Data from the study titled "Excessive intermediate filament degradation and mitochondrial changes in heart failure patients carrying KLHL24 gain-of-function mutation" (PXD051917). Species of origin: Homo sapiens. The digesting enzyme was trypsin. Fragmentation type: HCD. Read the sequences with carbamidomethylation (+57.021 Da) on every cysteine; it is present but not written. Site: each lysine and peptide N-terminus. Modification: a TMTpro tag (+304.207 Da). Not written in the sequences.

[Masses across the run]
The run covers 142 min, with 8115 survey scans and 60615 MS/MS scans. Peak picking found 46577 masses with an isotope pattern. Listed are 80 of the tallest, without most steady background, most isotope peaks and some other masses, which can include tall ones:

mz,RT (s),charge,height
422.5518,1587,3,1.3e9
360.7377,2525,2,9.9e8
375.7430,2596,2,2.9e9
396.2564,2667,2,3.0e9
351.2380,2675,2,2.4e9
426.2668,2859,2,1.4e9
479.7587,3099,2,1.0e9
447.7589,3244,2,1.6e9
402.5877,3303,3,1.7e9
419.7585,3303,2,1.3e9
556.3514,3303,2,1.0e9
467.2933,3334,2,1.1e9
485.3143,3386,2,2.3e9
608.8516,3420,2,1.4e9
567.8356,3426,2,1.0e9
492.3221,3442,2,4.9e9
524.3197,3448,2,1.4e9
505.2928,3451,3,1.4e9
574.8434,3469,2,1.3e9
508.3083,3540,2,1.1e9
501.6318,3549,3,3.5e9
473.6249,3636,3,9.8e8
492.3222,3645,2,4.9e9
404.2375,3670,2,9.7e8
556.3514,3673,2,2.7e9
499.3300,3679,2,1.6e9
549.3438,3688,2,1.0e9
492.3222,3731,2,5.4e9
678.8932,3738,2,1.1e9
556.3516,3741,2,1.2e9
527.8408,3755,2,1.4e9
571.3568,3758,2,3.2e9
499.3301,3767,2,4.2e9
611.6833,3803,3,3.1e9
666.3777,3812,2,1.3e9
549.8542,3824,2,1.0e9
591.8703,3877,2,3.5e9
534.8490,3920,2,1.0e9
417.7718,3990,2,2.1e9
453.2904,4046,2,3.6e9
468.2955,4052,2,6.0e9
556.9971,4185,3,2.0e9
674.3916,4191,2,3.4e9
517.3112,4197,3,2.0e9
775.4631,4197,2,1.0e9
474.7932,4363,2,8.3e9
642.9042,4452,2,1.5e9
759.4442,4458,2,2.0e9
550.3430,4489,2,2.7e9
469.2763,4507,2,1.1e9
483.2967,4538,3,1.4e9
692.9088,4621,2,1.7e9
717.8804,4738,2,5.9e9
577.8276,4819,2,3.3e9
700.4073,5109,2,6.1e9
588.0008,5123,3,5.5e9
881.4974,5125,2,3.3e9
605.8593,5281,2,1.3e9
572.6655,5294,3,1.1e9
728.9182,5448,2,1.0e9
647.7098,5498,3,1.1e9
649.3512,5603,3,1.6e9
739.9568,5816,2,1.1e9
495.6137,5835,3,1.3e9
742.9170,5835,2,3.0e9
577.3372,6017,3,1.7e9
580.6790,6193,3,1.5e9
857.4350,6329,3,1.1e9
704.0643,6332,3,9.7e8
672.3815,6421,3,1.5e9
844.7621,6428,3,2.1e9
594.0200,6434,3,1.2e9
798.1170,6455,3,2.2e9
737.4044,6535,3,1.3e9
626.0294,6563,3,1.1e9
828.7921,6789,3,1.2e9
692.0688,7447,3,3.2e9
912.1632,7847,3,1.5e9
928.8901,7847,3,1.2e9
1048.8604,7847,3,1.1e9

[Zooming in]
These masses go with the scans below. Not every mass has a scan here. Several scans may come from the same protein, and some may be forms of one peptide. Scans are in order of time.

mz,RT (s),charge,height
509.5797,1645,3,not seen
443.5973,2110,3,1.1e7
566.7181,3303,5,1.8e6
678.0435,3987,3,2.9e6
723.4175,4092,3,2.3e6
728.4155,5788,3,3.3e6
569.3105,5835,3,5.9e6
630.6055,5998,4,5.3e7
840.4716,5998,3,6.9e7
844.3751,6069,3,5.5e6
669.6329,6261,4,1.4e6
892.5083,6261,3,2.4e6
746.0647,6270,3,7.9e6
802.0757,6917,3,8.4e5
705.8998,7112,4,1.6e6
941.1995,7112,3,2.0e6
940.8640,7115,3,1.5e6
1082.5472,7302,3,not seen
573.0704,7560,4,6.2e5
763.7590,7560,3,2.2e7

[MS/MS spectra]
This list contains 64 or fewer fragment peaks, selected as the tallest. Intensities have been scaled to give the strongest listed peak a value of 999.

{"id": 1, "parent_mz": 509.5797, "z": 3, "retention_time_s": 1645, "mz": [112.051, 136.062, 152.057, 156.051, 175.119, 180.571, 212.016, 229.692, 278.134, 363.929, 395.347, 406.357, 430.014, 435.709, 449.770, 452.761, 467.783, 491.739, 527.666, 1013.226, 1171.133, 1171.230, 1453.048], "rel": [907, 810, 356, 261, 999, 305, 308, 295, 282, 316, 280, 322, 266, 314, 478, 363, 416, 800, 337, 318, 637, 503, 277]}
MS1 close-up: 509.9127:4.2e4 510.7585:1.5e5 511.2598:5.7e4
Likeliest peptide: no peptide assigned

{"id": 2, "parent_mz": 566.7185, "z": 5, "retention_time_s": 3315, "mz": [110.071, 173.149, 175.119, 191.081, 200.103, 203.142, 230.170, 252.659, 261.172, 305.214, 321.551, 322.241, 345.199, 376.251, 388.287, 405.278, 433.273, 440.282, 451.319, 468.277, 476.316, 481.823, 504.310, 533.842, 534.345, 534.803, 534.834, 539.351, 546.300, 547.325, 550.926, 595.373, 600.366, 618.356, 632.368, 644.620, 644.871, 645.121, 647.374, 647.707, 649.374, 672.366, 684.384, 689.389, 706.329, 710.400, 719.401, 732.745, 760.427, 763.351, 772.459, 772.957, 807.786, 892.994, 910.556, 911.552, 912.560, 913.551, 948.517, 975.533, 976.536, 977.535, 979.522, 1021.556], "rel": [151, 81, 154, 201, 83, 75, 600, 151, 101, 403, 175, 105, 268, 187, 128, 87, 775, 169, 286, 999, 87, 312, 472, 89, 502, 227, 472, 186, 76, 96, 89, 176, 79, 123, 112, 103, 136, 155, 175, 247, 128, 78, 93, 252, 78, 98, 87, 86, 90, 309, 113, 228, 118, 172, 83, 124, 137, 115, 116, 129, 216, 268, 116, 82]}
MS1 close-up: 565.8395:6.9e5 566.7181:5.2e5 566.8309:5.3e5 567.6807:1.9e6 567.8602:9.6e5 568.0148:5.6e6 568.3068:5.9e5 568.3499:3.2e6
Likeliest peptide: QAQGAQSTSDEKRPVGQ(deam)K with an M+1 precursor
Certainty: uncertain, 50%
Alternative assignments: QAQGAQ(deam)STSDEKRPVGQK with an M+1 precursor, outside chance, 15%; QAQGAQSTSDEKRPVGQK with an M+2 precursor, outside chance, 5%
Deamidation and a 13C precursor both add about 1 Da.
Marked peaks (top candidate):
305.214: whole tag
405.278: a1
433.273: b1
451.319: y1
476.316: a2
504.310: b2
632.368: b3
647.707: y12(3+)
672.366: b4-NH3
689.389: b4
760.427: b5

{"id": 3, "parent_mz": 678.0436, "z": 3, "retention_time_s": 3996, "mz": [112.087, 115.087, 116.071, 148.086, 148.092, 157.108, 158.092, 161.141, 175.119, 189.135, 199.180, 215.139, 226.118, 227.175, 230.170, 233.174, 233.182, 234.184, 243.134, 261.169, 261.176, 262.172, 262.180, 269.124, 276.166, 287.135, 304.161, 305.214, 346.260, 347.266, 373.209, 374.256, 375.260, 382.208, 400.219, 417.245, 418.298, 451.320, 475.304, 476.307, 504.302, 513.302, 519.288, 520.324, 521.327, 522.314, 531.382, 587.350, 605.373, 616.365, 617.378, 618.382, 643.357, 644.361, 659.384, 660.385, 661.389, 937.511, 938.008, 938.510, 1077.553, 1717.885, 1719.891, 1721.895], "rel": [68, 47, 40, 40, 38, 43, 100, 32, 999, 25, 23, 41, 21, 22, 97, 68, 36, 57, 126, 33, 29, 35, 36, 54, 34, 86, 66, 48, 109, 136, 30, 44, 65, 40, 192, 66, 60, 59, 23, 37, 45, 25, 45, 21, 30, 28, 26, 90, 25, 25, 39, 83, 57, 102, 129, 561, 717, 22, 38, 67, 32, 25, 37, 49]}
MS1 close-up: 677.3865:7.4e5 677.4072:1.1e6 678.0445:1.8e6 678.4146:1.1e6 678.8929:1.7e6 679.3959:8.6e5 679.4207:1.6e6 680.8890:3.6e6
Likeliest peptide: SKESGSTLDLSGSR
Certainty: uncertain, 60%
Marked peaks:
112.087: immonium R-NH3
157.108: y1-H2O
158.092: y1-NH3
175.119: y1
305.214: whole tag
519.288: y5
643.357: b7(2+)

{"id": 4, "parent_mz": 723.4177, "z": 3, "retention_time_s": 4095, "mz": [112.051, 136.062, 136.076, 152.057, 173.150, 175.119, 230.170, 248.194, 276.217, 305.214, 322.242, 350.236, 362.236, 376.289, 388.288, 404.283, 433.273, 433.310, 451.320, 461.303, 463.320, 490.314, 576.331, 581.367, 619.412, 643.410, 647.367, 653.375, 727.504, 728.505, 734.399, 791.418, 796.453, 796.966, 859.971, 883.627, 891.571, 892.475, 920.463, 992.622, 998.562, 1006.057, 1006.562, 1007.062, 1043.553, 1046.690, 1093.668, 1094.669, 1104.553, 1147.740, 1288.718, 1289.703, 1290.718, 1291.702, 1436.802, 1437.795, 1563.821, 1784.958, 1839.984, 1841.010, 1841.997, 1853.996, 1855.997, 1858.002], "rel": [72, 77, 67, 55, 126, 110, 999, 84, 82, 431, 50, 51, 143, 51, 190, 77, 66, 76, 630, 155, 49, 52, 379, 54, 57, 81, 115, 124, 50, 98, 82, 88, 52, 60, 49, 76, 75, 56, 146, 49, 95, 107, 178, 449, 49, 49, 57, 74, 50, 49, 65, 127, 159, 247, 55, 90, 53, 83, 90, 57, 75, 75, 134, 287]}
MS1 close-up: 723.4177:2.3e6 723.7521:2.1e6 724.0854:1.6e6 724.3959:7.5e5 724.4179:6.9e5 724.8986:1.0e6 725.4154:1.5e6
Likeliest peptide: GVDASGETTYKK
Certainty: secure, 99%
Marked peaks:
136.076: immonium Y
305.214: whole tag
362.236: b1
433.310: a2
451.320: y1
461.303: b2
576.331: b3
647.367: b4
734.399: b5
791.418: b6
796.966: y9(2+)
883.627: y2
892.475: a7
920.463: b7
1046.690: y3
1104.553: b9-H2O
1147.740: y4

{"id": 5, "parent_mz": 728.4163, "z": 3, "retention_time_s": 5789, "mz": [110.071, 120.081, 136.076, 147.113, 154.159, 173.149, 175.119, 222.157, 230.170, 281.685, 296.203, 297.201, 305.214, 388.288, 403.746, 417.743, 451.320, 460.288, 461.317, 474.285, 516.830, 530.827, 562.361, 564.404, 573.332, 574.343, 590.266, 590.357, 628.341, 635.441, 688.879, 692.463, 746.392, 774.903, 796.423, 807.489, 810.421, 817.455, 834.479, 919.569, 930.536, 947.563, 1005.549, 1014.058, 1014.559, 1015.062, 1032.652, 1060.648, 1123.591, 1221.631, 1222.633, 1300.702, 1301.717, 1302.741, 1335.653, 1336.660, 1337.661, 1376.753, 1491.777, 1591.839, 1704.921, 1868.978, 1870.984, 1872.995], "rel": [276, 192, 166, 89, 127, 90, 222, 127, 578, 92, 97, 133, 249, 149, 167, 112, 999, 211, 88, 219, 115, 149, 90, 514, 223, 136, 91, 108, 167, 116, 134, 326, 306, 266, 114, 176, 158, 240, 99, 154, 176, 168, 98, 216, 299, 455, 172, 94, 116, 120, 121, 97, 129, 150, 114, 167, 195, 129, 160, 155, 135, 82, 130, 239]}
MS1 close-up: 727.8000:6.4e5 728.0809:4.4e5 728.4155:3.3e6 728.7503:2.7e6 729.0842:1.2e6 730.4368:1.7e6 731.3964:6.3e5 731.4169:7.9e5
Likeliest peptide: REPFLLSGGDDGALK
Certainty: secure, 99%
Marked peaks:
120.081: immonium F
305.214: whole tag
417.743: b4(2+)
451.320: y1
461.317: b1
474.285: b5(2+)
530.827: b6(2+)
562.361: a2
564.404: y2
573.332: b2-NH3
574.343: b7(2+)
590.357: b2
635.441: y3
688.879: b10(2+)
692.463: y4
746.392: b11(2+)
774.903: b12(2+)
807.489: y5
810.421: b13(2+)
817.455: b4-NH3
834.479: b4
919.569: a5
930.536: b5-NH3
947.563: b5
1032.652: a6
1060.648: b6
1123.591: y9
1376.753: b10
1491.777: b11
1704.921: y14-H2O

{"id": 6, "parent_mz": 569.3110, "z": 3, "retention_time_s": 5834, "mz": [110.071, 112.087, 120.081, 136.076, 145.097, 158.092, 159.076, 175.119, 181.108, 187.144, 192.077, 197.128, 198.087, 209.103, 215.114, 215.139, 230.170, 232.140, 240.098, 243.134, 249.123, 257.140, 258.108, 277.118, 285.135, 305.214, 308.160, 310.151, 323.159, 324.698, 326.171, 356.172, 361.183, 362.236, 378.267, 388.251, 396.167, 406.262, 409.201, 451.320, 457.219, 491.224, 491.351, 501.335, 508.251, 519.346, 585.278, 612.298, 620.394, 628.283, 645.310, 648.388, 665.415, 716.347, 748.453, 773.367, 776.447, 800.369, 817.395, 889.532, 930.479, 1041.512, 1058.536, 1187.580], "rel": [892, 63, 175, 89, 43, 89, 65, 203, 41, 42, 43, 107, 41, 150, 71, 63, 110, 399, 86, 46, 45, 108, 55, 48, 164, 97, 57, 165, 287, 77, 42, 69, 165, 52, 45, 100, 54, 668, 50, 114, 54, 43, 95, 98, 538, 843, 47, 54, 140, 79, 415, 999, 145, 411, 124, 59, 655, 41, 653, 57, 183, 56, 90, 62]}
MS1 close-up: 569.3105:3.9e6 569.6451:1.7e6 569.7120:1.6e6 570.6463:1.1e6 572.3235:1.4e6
Likeliest peptide: TLEQITAHFEGR
Certainty: secure, 99%
Marked peaks:
110.071: immonium H
112.087: immonium R-NH3
120.081: immonium F
158.092: y1-NH3
175.119: y1
181.108: int AH-CO
187.144: int IT-CO
197.128: int IT-H2O
209.103: int AH
215.114: y2-NH3
215.139: int IT
232.140: y2
240.098: int EQ-H2O
243.134: int LE
249.123: int FE-CO
257.140: int HF-CO
258.108: int EQ
277.118: int FE
285.135: int HF
305.214: whole tag
310.151: int TAH
323.159: y5(2+)
356.172: int AHF
361.183: y3
378.267: a1
406.262: b1
409.201: y7(2+)
457.219: int TAHF
491.224: y4-NH3
491.351: a2
501.335: b2-H2O
508.251: y4
519.346: b2
620.394: a3
628.283: y5-NH3
645.310: y5
648.388: b3
716.347: y6
748.453: a4
776.447: b4
800.369: y7-NH3
817.395: y7
889.532: b5
930.479: y8
1041.512: y9-NH3
1058.536: y9
1187.580: y10

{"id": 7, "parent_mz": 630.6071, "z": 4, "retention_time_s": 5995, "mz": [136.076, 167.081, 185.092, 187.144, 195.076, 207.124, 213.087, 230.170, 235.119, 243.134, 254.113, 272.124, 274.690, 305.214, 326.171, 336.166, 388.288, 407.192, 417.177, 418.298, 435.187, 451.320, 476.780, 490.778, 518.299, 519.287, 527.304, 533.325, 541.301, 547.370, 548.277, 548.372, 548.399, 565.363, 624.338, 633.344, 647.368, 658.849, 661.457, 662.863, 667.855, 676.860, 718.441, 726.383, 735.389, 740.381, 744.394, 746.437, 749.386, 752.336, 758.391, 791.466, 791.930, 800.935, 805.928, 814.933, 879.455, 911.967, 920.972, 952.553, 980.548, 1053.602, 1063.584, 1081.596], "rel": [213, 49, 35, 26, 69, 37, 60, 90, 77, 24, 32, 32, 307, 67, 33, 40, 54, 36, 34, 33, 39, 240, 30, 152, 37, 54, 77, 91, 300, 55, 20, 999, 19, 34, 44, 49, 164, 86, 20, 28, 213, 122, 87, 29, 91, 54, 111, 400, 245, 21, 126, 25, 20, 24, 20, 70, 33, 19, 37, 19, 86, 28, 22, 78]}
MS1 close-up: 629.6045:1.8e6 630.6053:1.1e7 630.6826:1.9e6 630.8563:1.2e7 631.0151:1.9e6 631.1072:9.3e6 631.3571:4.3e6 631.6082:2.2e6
Likeliest peptide: LDNVPHTPSSYIETLPK
Certainty: secure, 99%
Marked peaks:
136.076: immonium Y
167.081: int PS-H2O
185.092: int PS
207.124: int PH-CO
235.119: int PH
243.134: int IE
254.113: int PSS-H2O
272.124: int PSS
274.690: y2(2+)
305.214: whole tag
336.166: int PHT
418.298: b1
435.187: int PSSY
451.320: y1
490.778: b6(2+)
533.325: b2
541.301: b7(2+)
548.372: y2
624.338: b9-H2O(2+)
633.344: b9(2+)
647.368: b3
661.457: y3
662.863: y9-NH3(2+)
667.855: b10-H2O(2+)
676.860: b10(2+)
718.441: a4
746.437: b4
749.386: b11-H2O(2+)
758.391: b11(2+)
805.928: b12-H2O(2+)
814.933: b12(2+)
879.455: b13(2+)
920.972: b14-H2O(2+)
952.553: a6
980.548: b6
1053.602: a7
1063.584: b7-H2O
1081.596: b7

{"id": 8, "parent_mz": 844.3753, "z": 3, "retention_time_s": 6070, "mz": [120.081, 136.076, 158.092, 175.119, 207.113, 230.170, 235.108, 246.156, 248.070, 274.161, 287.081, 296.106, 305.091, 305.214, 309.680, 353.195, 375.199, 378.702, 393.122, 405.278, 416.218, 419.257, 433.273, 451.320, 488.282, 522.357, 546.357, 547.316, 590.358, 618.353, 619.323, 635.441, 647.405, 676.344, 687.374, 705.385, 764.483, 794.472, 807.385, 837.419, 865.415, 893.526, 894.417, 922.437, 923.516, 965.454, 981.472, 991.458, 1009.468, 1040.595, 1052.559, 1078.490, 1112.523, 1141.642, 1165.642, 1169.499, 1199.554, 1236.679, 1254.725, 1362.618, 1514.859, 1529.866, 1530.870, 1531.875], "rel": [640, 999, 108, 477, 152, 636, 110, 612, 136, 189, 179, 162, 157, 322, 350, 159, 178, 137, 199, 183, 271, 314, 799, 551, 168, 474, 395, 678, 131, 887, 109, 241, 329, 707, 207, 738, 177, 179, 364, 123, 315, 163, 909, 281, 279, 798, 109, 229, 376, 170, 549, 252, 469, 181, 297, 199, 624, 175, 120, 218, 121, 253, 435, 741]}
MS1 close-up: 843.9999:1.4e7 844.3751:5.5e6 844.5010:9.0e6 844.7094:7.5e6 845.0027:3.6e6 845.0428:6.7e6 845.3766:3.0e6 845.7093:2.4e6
Likeliest peptide: NQASCGSCYSFASMGMLEAR
Certainty: secure, 99%
Marked peaks:
120.081: immonium F
136.076: immonium Y
158.092: y1-NH3
175.119: y1
207.113: int SF-CO
235.108: int SF
246.156: y2
248.070: int SC
287.081: int SCG-H2O
305.091: int SCG
305.214: whole tag
375.199: y3
419.257: b1
488.282: y4
547.316: b2
590.358: a3
618.353: b3
619.323: y5
676.344: y6
687.374: b4-H2O
705.385: b4
807.385: y7
837.419: a5
865.415: b5
894.417: y8
922.437: b6
965.454: y9
981.472: a7
991.458: b7-H2O
1009.468: b7
1112.523: y10
1169.499: b8
1199.554: y11
1362.618: y12
Probable co-eluting peptide: QLTFEEIAK, charge 2, m/z 844.00; its peaks: y1 451.320, y2 522.357, b2 546.357, y3 635.441, b3 647.405, y4 764.483, b4 794.472, y5 893.526, b5 923.516, y6 1040.595, b6 1052.559, y7 1141.642, b7 1165.642, b8 1236.679, y8 1254.725

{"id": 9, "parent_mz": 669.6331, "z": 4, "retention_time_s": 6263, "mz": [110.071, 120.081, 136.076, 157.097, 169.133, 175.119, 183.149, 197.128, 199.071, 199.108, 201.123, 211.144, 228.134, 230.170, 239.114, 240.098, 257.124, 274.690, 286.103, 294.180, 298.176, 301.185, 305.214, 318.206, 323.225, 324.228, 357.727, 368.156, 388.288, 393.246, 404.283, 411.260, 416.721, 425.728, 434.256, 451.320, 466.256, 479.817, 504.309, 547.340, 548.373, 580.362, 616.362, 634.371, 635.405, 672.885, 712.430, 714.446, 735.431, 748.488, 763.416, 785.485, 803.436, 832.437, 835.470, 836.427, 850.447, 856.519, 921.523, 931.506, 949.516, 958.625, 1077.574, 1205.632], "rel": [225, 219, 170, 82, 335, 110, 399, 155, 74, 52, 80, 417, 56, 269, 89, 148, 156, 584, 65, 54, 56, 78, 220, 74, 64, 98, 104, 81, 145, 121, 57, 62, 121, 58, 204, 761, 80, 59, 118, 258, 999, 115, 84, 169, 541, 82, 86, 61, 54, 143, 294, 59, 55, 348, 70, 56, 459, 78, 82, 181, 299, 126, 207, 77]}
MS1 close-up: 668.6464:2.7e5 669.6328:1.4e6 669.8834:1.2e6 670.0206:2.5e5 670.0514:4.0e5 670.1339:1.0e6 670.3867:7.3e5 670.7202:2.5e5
Likeliest peptide: ELSESVQQQSTPVPLISPK
Certainty: secure, 99%
Marked peaks:
169.133: int PV-CO
183.149: int PL-CO
197.128: int PV
199.108: int TP
201.123: int LS
211.144: int PL
228.134: int VQ
257.124: int QQ
274.690: y2(2+)
294.180: int PVP
298.176: int TPV
305.214: whole tag
318.206: y3(2+)
324.228: int PLI
411.260: int PLIS
434.256: b1
451.320: y1
479.817: y6(2+)
547.340: b2
548.373: y2
616.362: b3-H2O
634.371: b3
635.405: y3
748.488: y4
763.416: b4
832.437: b5-H2O
850.447: b5
921.523: a6
931.506: b6-H2O
949.516: b6
958.625: y6
1077.574: b7
1205.632: b8

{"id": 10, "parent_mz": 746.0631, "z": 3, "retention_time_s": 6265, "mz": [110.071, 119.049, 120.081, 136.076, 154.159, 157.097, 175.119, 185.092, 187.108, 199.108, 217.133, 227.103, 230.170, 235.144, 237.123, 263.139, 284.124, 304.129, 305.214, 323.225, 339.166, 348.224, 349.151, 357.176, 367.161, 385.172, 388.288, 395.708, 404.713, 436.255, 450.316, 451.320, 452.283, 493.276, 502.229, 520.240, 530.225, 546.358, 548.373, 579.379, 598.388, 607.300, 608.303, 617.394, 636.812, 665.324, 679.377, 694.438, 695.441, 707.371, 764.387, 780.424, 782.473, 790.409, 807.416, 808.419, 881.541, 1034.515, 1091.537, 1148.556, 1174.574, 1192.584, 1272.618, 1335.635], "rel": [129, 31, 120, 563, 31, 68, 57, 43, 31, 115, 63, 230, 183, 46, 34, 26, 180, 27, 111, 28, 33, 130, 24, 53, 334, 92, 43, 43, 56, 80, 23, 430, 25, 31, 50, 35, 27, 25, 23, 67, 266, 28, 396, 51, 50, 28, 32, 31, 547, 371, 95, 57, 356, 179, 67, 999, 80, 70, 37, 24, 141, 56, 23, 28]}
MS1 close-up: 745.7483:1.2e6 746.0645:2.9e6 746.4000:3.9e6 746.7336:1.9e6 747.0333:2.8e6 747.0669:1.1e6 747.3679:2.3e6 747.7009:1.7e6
Likeliest peptide: MGDVTPEGTYVSPFK
Certainty: secure, 99%
Marked peaks:
120.081: immonium F
136.076: immonium Y
157.097: int SP-CO
185.092: int SP
187.108: int VS
199.108: int TP
227.103: int PE
235.144: int YV-CO
263.139: int YV
284.124: int PEG
305.214: whole tag
348.224: y3(2+)
385.172: int TPEG
436.255: b1
451.320: y1
493.276: b2
598.388: y2
608.303: b3
679.377: a4
695.441: y3
707.371: b4
780.424: a5
782.473: y4
790.409: b5-H2O
808.419: b5
881.541: y5
1034.515: b7
1091.537: b8
1174.574: b9-H2O
1192.584: b9

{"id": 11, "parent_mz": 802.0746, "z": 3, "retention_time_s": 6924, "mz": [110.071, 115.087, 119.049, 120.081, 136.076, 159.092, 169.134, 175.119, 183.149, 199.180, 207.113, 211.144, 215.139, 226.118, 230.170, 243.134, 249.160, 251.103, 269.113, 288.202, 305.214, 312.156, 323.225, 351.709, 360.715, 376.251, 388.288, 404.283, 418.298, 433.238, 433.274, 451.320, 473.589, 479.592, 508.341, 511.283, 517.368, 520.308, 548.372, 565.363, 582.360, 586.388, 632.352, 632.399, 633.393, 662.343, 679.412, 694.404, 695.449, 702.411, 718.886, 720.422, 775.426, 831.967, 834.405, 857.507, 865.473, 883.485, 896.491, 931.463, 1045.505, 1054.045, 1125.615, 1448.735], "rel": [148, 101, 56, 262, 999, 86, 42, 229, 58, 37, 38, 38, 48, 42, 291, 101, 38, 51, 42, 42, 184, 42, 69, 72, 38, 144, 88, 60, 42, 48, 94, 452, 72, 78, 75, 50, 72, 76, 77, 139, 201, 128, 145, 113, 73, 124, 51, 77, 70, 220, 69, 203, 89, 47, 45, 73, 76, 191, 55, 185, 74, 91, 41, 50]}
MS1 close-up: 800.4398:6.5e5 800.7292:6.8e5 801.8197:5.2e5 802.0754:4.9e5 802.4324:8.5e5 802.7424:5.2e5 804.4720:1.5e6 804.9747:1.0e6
Likeliest peptide: QSLSYLEAYNPSDGTWLR
Certainty: secure, 99%
Marked peaks:
136.076: immonium Y
159.092: immonium W
175.119: y1
288.202: y2
305.214: whole tag
433.274: b1
520.308: b2
632.352: y5
633.393: b3
702.411: b4-H2O
720.422: b4
834.405: y7
865.473: b5-H2O
883.485: b5
931.463: y8
1045.505: y9
1125.615: b7

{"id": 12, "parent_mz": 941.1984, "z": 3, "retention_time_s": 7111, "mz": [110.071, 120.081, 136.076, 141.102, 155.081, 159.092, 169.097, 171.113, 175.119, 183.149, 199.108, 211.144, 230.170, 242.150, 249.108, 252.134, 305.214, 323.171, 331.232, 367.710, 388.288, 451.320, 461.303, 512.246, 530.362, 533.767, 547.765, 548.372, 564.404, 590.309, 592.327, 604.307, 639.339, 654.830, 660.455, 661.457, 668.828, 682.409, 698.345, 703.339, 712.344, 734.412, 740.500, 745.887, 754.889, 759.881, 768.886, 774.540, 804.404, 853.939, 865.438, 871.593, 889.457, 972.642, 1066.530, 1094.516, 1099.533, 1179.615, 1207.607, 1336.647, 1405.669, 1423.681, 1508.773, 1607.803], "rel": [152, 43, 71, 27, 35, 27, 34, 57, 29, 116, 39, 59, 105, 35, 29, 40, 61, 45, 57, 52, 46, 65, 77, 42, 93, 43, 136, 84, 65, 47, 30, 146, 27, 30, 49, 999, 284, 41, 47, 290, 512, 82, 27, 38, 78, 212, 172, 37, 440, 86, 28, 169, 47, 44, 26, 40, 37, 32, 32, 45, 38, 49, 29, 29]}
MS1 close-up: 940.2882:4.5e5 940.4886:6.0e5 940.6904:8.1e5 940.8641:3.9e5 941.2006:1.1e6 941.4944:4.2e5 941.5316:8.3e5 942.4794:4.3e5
Likeliest peptide: RGTDECAIESIAVAATPIPKL with an M+1 precursor
Certainty: secure, 99%
Marked peaks:
171.113: int AV
183.149: int PI-CO
199.108: int TP
211.144: int PI
242.150: int AVA
305.214: whole tag
331.232: y3(2+)
367.710: b4(2+)
512.246: b6(2+)
530.362: int PK
547.765: b7(2+)
564.404: y2
604.307: b8(2+)
661.457: y3
668.828: b9(2+)
703.339: b10-H2O(2+)
712.344: b10(2+)
734.412: b4
740.500: int PIPK
759.881: b11-H2O(2+)
768.886: b11(2+)
774.540: y4
804.404: b12(2+)
853.939: b13(2+)
871.593: y5
889.457: b14(2+)
972.642: y6
1066.530: a7
1094.516: b7
1179.615: a8
1207.607: b8
1336.647: b9
1405.669: b10-H2O
1423.681: b10
1607.803: b12

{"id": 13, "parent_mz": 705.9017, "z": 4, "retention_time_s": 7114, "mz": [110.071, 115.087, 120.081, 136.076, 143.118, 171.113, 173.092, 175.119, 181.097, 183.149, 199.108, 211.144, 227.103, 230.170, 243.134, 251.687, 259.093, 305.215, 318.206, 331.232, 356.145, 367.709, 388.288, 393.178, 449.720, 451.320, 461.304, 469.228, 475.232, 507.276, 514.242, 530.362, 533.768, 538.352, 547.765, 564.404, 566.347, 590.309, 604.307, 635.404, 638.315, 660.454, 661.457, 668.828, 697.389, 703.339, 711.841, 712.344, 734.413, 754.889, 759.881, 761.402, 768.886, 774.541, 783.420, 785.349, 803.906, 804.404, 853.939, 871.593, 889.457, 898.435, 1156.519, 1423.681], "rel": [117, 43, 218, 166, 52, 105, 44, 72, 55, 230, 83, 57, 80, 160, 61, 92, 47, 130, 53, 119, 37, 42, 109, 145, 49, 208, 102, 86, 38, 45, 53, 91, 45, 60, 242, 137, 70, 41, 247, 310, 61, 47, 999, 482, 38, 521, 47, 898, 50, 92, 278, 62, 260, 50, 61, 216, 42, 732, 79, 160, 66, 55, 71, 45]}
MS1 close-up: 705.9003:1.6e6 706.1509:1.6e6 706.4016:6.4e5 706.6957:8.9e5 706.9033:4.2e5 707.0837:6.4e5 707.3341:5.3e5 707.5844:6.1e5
Likeliest peptide: RGTDECAIESIAVAATPIPKL
Certainty: secure, 99%
Marked peaks:
143.118: int AV-CO
171.113: int AV
173.092: int AT
181.097: int TP-H2O
183.149: int PI-CO
199.108: int TP
211.144: int PI
243.134: int IE
305.215: whole tag
331.232: y3(2+)
367.709: b4(2+)
530.362: int PK
547.765: b7(2+)
564.404: y2
604.307: b8(2+)
661.457: y3
668.828: b9(2+)
703.339: b10-H2O(2+)
712.344: b10(2+)
734.413: b4
759.881: b11-H2O(2+)
768.886: b11(2+)
774.541: y4
804.404: b12(2+)
853.939: b13(2+)
871.593: y5
889.457: b14(2+)
1423.681: b10

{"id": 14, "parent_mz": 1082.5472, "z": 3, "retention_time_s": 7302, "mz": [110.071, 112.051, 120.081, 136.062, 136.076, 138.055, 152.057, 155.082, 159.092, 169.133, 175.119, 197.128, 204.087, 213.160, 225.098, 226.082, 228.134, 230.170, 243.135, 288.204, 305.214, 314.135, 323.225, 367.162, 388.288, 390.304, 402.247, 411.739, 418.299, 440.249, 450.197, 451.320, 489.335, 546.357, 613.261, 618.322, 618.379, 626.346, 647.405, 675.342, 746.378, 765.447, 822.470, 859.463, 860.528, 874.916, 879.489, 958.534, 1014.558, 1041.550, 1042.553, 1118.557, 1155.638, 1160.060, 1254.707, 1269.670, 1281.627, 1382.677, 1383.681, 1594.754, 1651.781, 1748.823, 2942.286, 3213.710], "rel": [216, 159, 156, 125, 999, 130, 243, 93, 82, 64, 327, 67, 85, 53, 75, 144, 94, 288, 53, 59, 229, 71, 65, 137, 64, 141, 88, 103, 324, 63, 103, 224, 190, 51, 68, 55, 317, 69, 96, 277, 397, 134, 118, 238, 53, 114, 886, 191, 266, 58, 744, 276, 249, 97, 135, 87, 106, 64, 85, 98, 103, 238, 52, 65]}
Likeliest peptide: IAEFGGYIVQNPGPDTYCVIAGSENIR with an M+1 precursor
Certainty: secure, 98%
Marked peaks:
120.081: immonium F
136.076: immonium Y
155.082: int PG
175.119: y1
213.160: int IV
228.134: int VQ
288.204: y2
305.214: whole tag
314.135: int PDT
367.162: int PGPD
390.304: a1
402.247: y3
418.299: b1
489.335: b2
618.322: y5
618.379: b3
675.342: y6
746.378: y7
765.447: b4
822.470: b5
859.463: y8
874.916: y16(2+)
879.489: b6
958.534: y9
1014.558: a7
1042.553: b7
1118.557: y10
1155.638: b8
1254.707: b9
1281.627: y11
1382.677: y12
1383.681: y12 isotope
1594.754: y14
1651.781: y15
1748.823: y16

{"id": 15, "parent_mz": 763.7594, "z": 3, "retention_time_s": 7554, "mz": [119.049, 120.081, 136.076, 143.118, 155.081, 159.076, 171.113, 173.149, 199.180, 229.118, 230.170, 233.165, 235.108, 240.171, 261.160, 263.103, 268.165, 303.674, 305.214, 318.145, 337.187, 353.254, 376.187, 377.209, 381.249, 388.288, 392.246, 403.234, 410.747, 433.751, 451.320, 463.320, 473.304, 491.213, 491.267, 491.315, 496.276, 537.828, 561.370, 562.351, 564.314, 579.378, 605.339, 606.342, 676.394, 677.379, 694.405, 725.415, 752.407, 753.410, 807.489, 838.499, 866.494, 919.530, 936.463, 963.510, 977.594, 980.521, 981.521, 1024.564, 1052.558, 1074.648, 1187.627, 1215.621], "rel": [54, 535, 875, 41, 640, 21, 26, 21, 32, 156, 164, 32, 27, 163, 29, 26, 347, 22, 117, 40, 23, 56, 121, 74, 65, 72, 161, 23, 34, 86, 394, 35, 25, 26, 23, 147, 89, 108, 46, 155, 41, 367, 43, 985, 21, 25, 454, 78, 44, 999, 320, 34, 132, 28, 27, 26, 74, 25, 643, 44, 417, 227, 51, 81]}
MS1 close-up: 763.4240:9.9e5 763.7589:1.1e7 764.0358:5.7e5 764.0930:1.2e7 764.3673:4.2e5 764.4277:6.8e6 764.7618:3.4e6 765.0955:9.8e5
Likeliest peptide: SVDFLDAYPGILDQK
Certainty: secure, 99%
Marked peaks:
120.081: immonium F
136.076: immonium Y
143.118: int GI-CO
155.081: int PG
171.113: int GI
229.118: int LD
233.165: int FL-CO
235.108: int AY
261.160: int FL
263.103: int DF
268.165: int PGI
305.214: whole tag
318.145: int YPG
376.187: int DFL
381.249: int PGIL
392.246: b1
451.320: y1
463.320: a2
473.304: b2-H2O
491.213: int DFLD
491.315: b2
496.276: int PGILD
537.828: y7(2+)
561.370: y2-H2O
562.351: y2-NH3
579.378: y2
606.342: b3
676.394: y3-H2O
677.379: y3-NH3
694.405: y3
725.415: a4
753.410: b4
807.489: y4
838.499: a5
866.494: b5
963.510: b6-H2O
977.594: y6
981.521: b6
1024.564: a7
1052.558: b7
1074.648: y7
1187.627: a8
1215.621: b8

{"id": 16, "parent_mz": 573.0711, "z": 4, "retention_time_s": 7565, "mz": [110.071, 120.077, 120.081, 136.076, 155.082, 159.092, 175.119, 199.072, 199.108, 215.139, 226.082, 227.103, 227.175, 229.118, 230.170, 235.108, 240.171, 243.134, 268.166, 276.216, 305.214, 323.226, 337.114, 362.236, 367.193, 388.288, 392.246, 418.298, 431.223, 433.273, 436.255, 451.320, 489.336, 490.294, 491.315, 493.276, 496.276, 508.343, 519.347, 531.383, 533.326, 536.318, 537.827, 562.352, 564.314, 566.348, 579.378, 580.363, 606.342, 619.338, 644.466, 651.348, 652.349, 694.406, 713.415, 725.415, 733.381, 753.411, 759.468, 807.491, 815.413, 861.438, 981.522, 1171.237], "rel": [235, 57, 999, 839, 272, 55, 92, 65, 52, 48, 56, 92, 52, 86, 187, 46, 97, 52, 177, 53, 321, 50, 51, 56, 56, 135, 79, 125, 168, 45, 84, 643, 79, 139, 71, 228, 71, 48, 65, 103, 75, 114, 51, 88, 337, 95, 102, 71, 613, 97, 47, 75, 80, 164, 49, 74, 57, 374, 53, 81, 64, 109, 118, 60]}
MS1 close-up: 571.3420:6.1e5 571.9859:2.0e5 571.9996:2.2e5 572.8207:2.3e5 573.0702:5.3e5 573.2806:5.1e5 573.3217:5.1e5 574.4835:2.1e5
The same neutral mass as scan 15, in a different charge state and at about the same time. Recurring here: that scan's b3, b4, b6, y1, y2, y3, y4 and y7(2+).
Likeliest peptide: SVDFLDAYPGILDQK
Certainty: secure, 99%
Marked peaks:
120.081: immonium F
136.076: immonium Y
155.082: int PG
227.175: int IL
229.118: int LD
235.108: int AY
268.166: int PGI
305.214: whole tag
392.246: b1
451.320: y1
491.315: b2
496.276: int PGILD
537.827: y7(2+)
562.352: y2-NH3
579.378: y2
606.342: b3
694.406: y3
725.415: a4
753.411: b4
807.491: y4
981.522: b6

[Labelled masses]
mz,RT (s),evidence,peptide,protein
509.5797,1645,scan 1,not assigned,-
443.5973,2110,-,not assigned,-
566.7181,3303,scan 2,QAQGAQSTSDEKRPVGQ(deam)K with an M+1 precursor (only a guess),"PIP5K1C, if the peptide is right"
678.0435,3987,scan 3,SKESGSTLDLSGSR (uncertain),"ZMYND8, if the peptide is right"
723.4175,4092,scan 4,GVDASGETTYKK,PIP5K1C
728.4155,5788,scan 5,REPFLLSGGDDGALK,GRWD1
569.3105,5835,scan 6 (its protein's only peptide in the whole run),TLEQITAHFEGR,SLC2A8 (rests on one peptide)
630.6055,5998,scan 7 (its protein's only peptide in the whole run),LDNVPHTPSSYIETLPK,NAP1L4 (rests on one peptide)
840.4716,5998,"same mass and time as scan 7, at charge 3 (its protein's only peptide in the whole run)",LDNVPHTPSSYIETLPK,NAP1L4 (rests on one peptide)
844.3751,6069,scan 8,NQASCGSCYSFASMGMLEAR,CTSC
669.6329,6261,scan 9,ELSESVQQQSTPVPLISPK,ZMYND8
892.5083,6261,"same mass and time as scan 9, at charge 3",ELSESVQQQSTPVPLISPK,ZMYND8
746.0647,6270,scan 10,MGDVTPEGTYVSPFK,ACOX3
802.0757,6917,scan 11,QSLSYLEAYNPSDGTWLR,KEAP1
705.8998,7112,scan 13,RGTDECAIESIAVAATPIPKL,CTSC
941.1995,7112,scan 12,RGTDECAIESIAVAATPIPKL with an M+1 precursor,CTSC
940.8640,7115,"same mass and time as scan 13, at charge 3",RGTDECAIESIAVAATPIPKL,CTSC
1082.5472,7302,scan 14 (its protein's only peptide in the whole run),IAEFGGYIVQNPGPDTYCVIAGSENIR with an M+1 precursor,LIG4 (rests on one peptide)
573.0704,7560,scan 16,SVDFLDAYPGILDQK,ACOX3
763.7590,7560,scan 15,SVDFLDAYPGILDQK,ACOX3

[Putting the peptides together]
- Scans 8, 12 and 13: 2 peptides of Dipeptidyl peptidase 1 (CTSC, P53634). These scans cover residues 251-270 and 443-463 of its 463 residues.
- Scans 10, 15 and 16: 2 peptides of Peroxisomal acyl-coenzyme A oxidase 3 (ACOX3, O15254). These scans cover residues 277-291 and 485-499 of its 700 residues.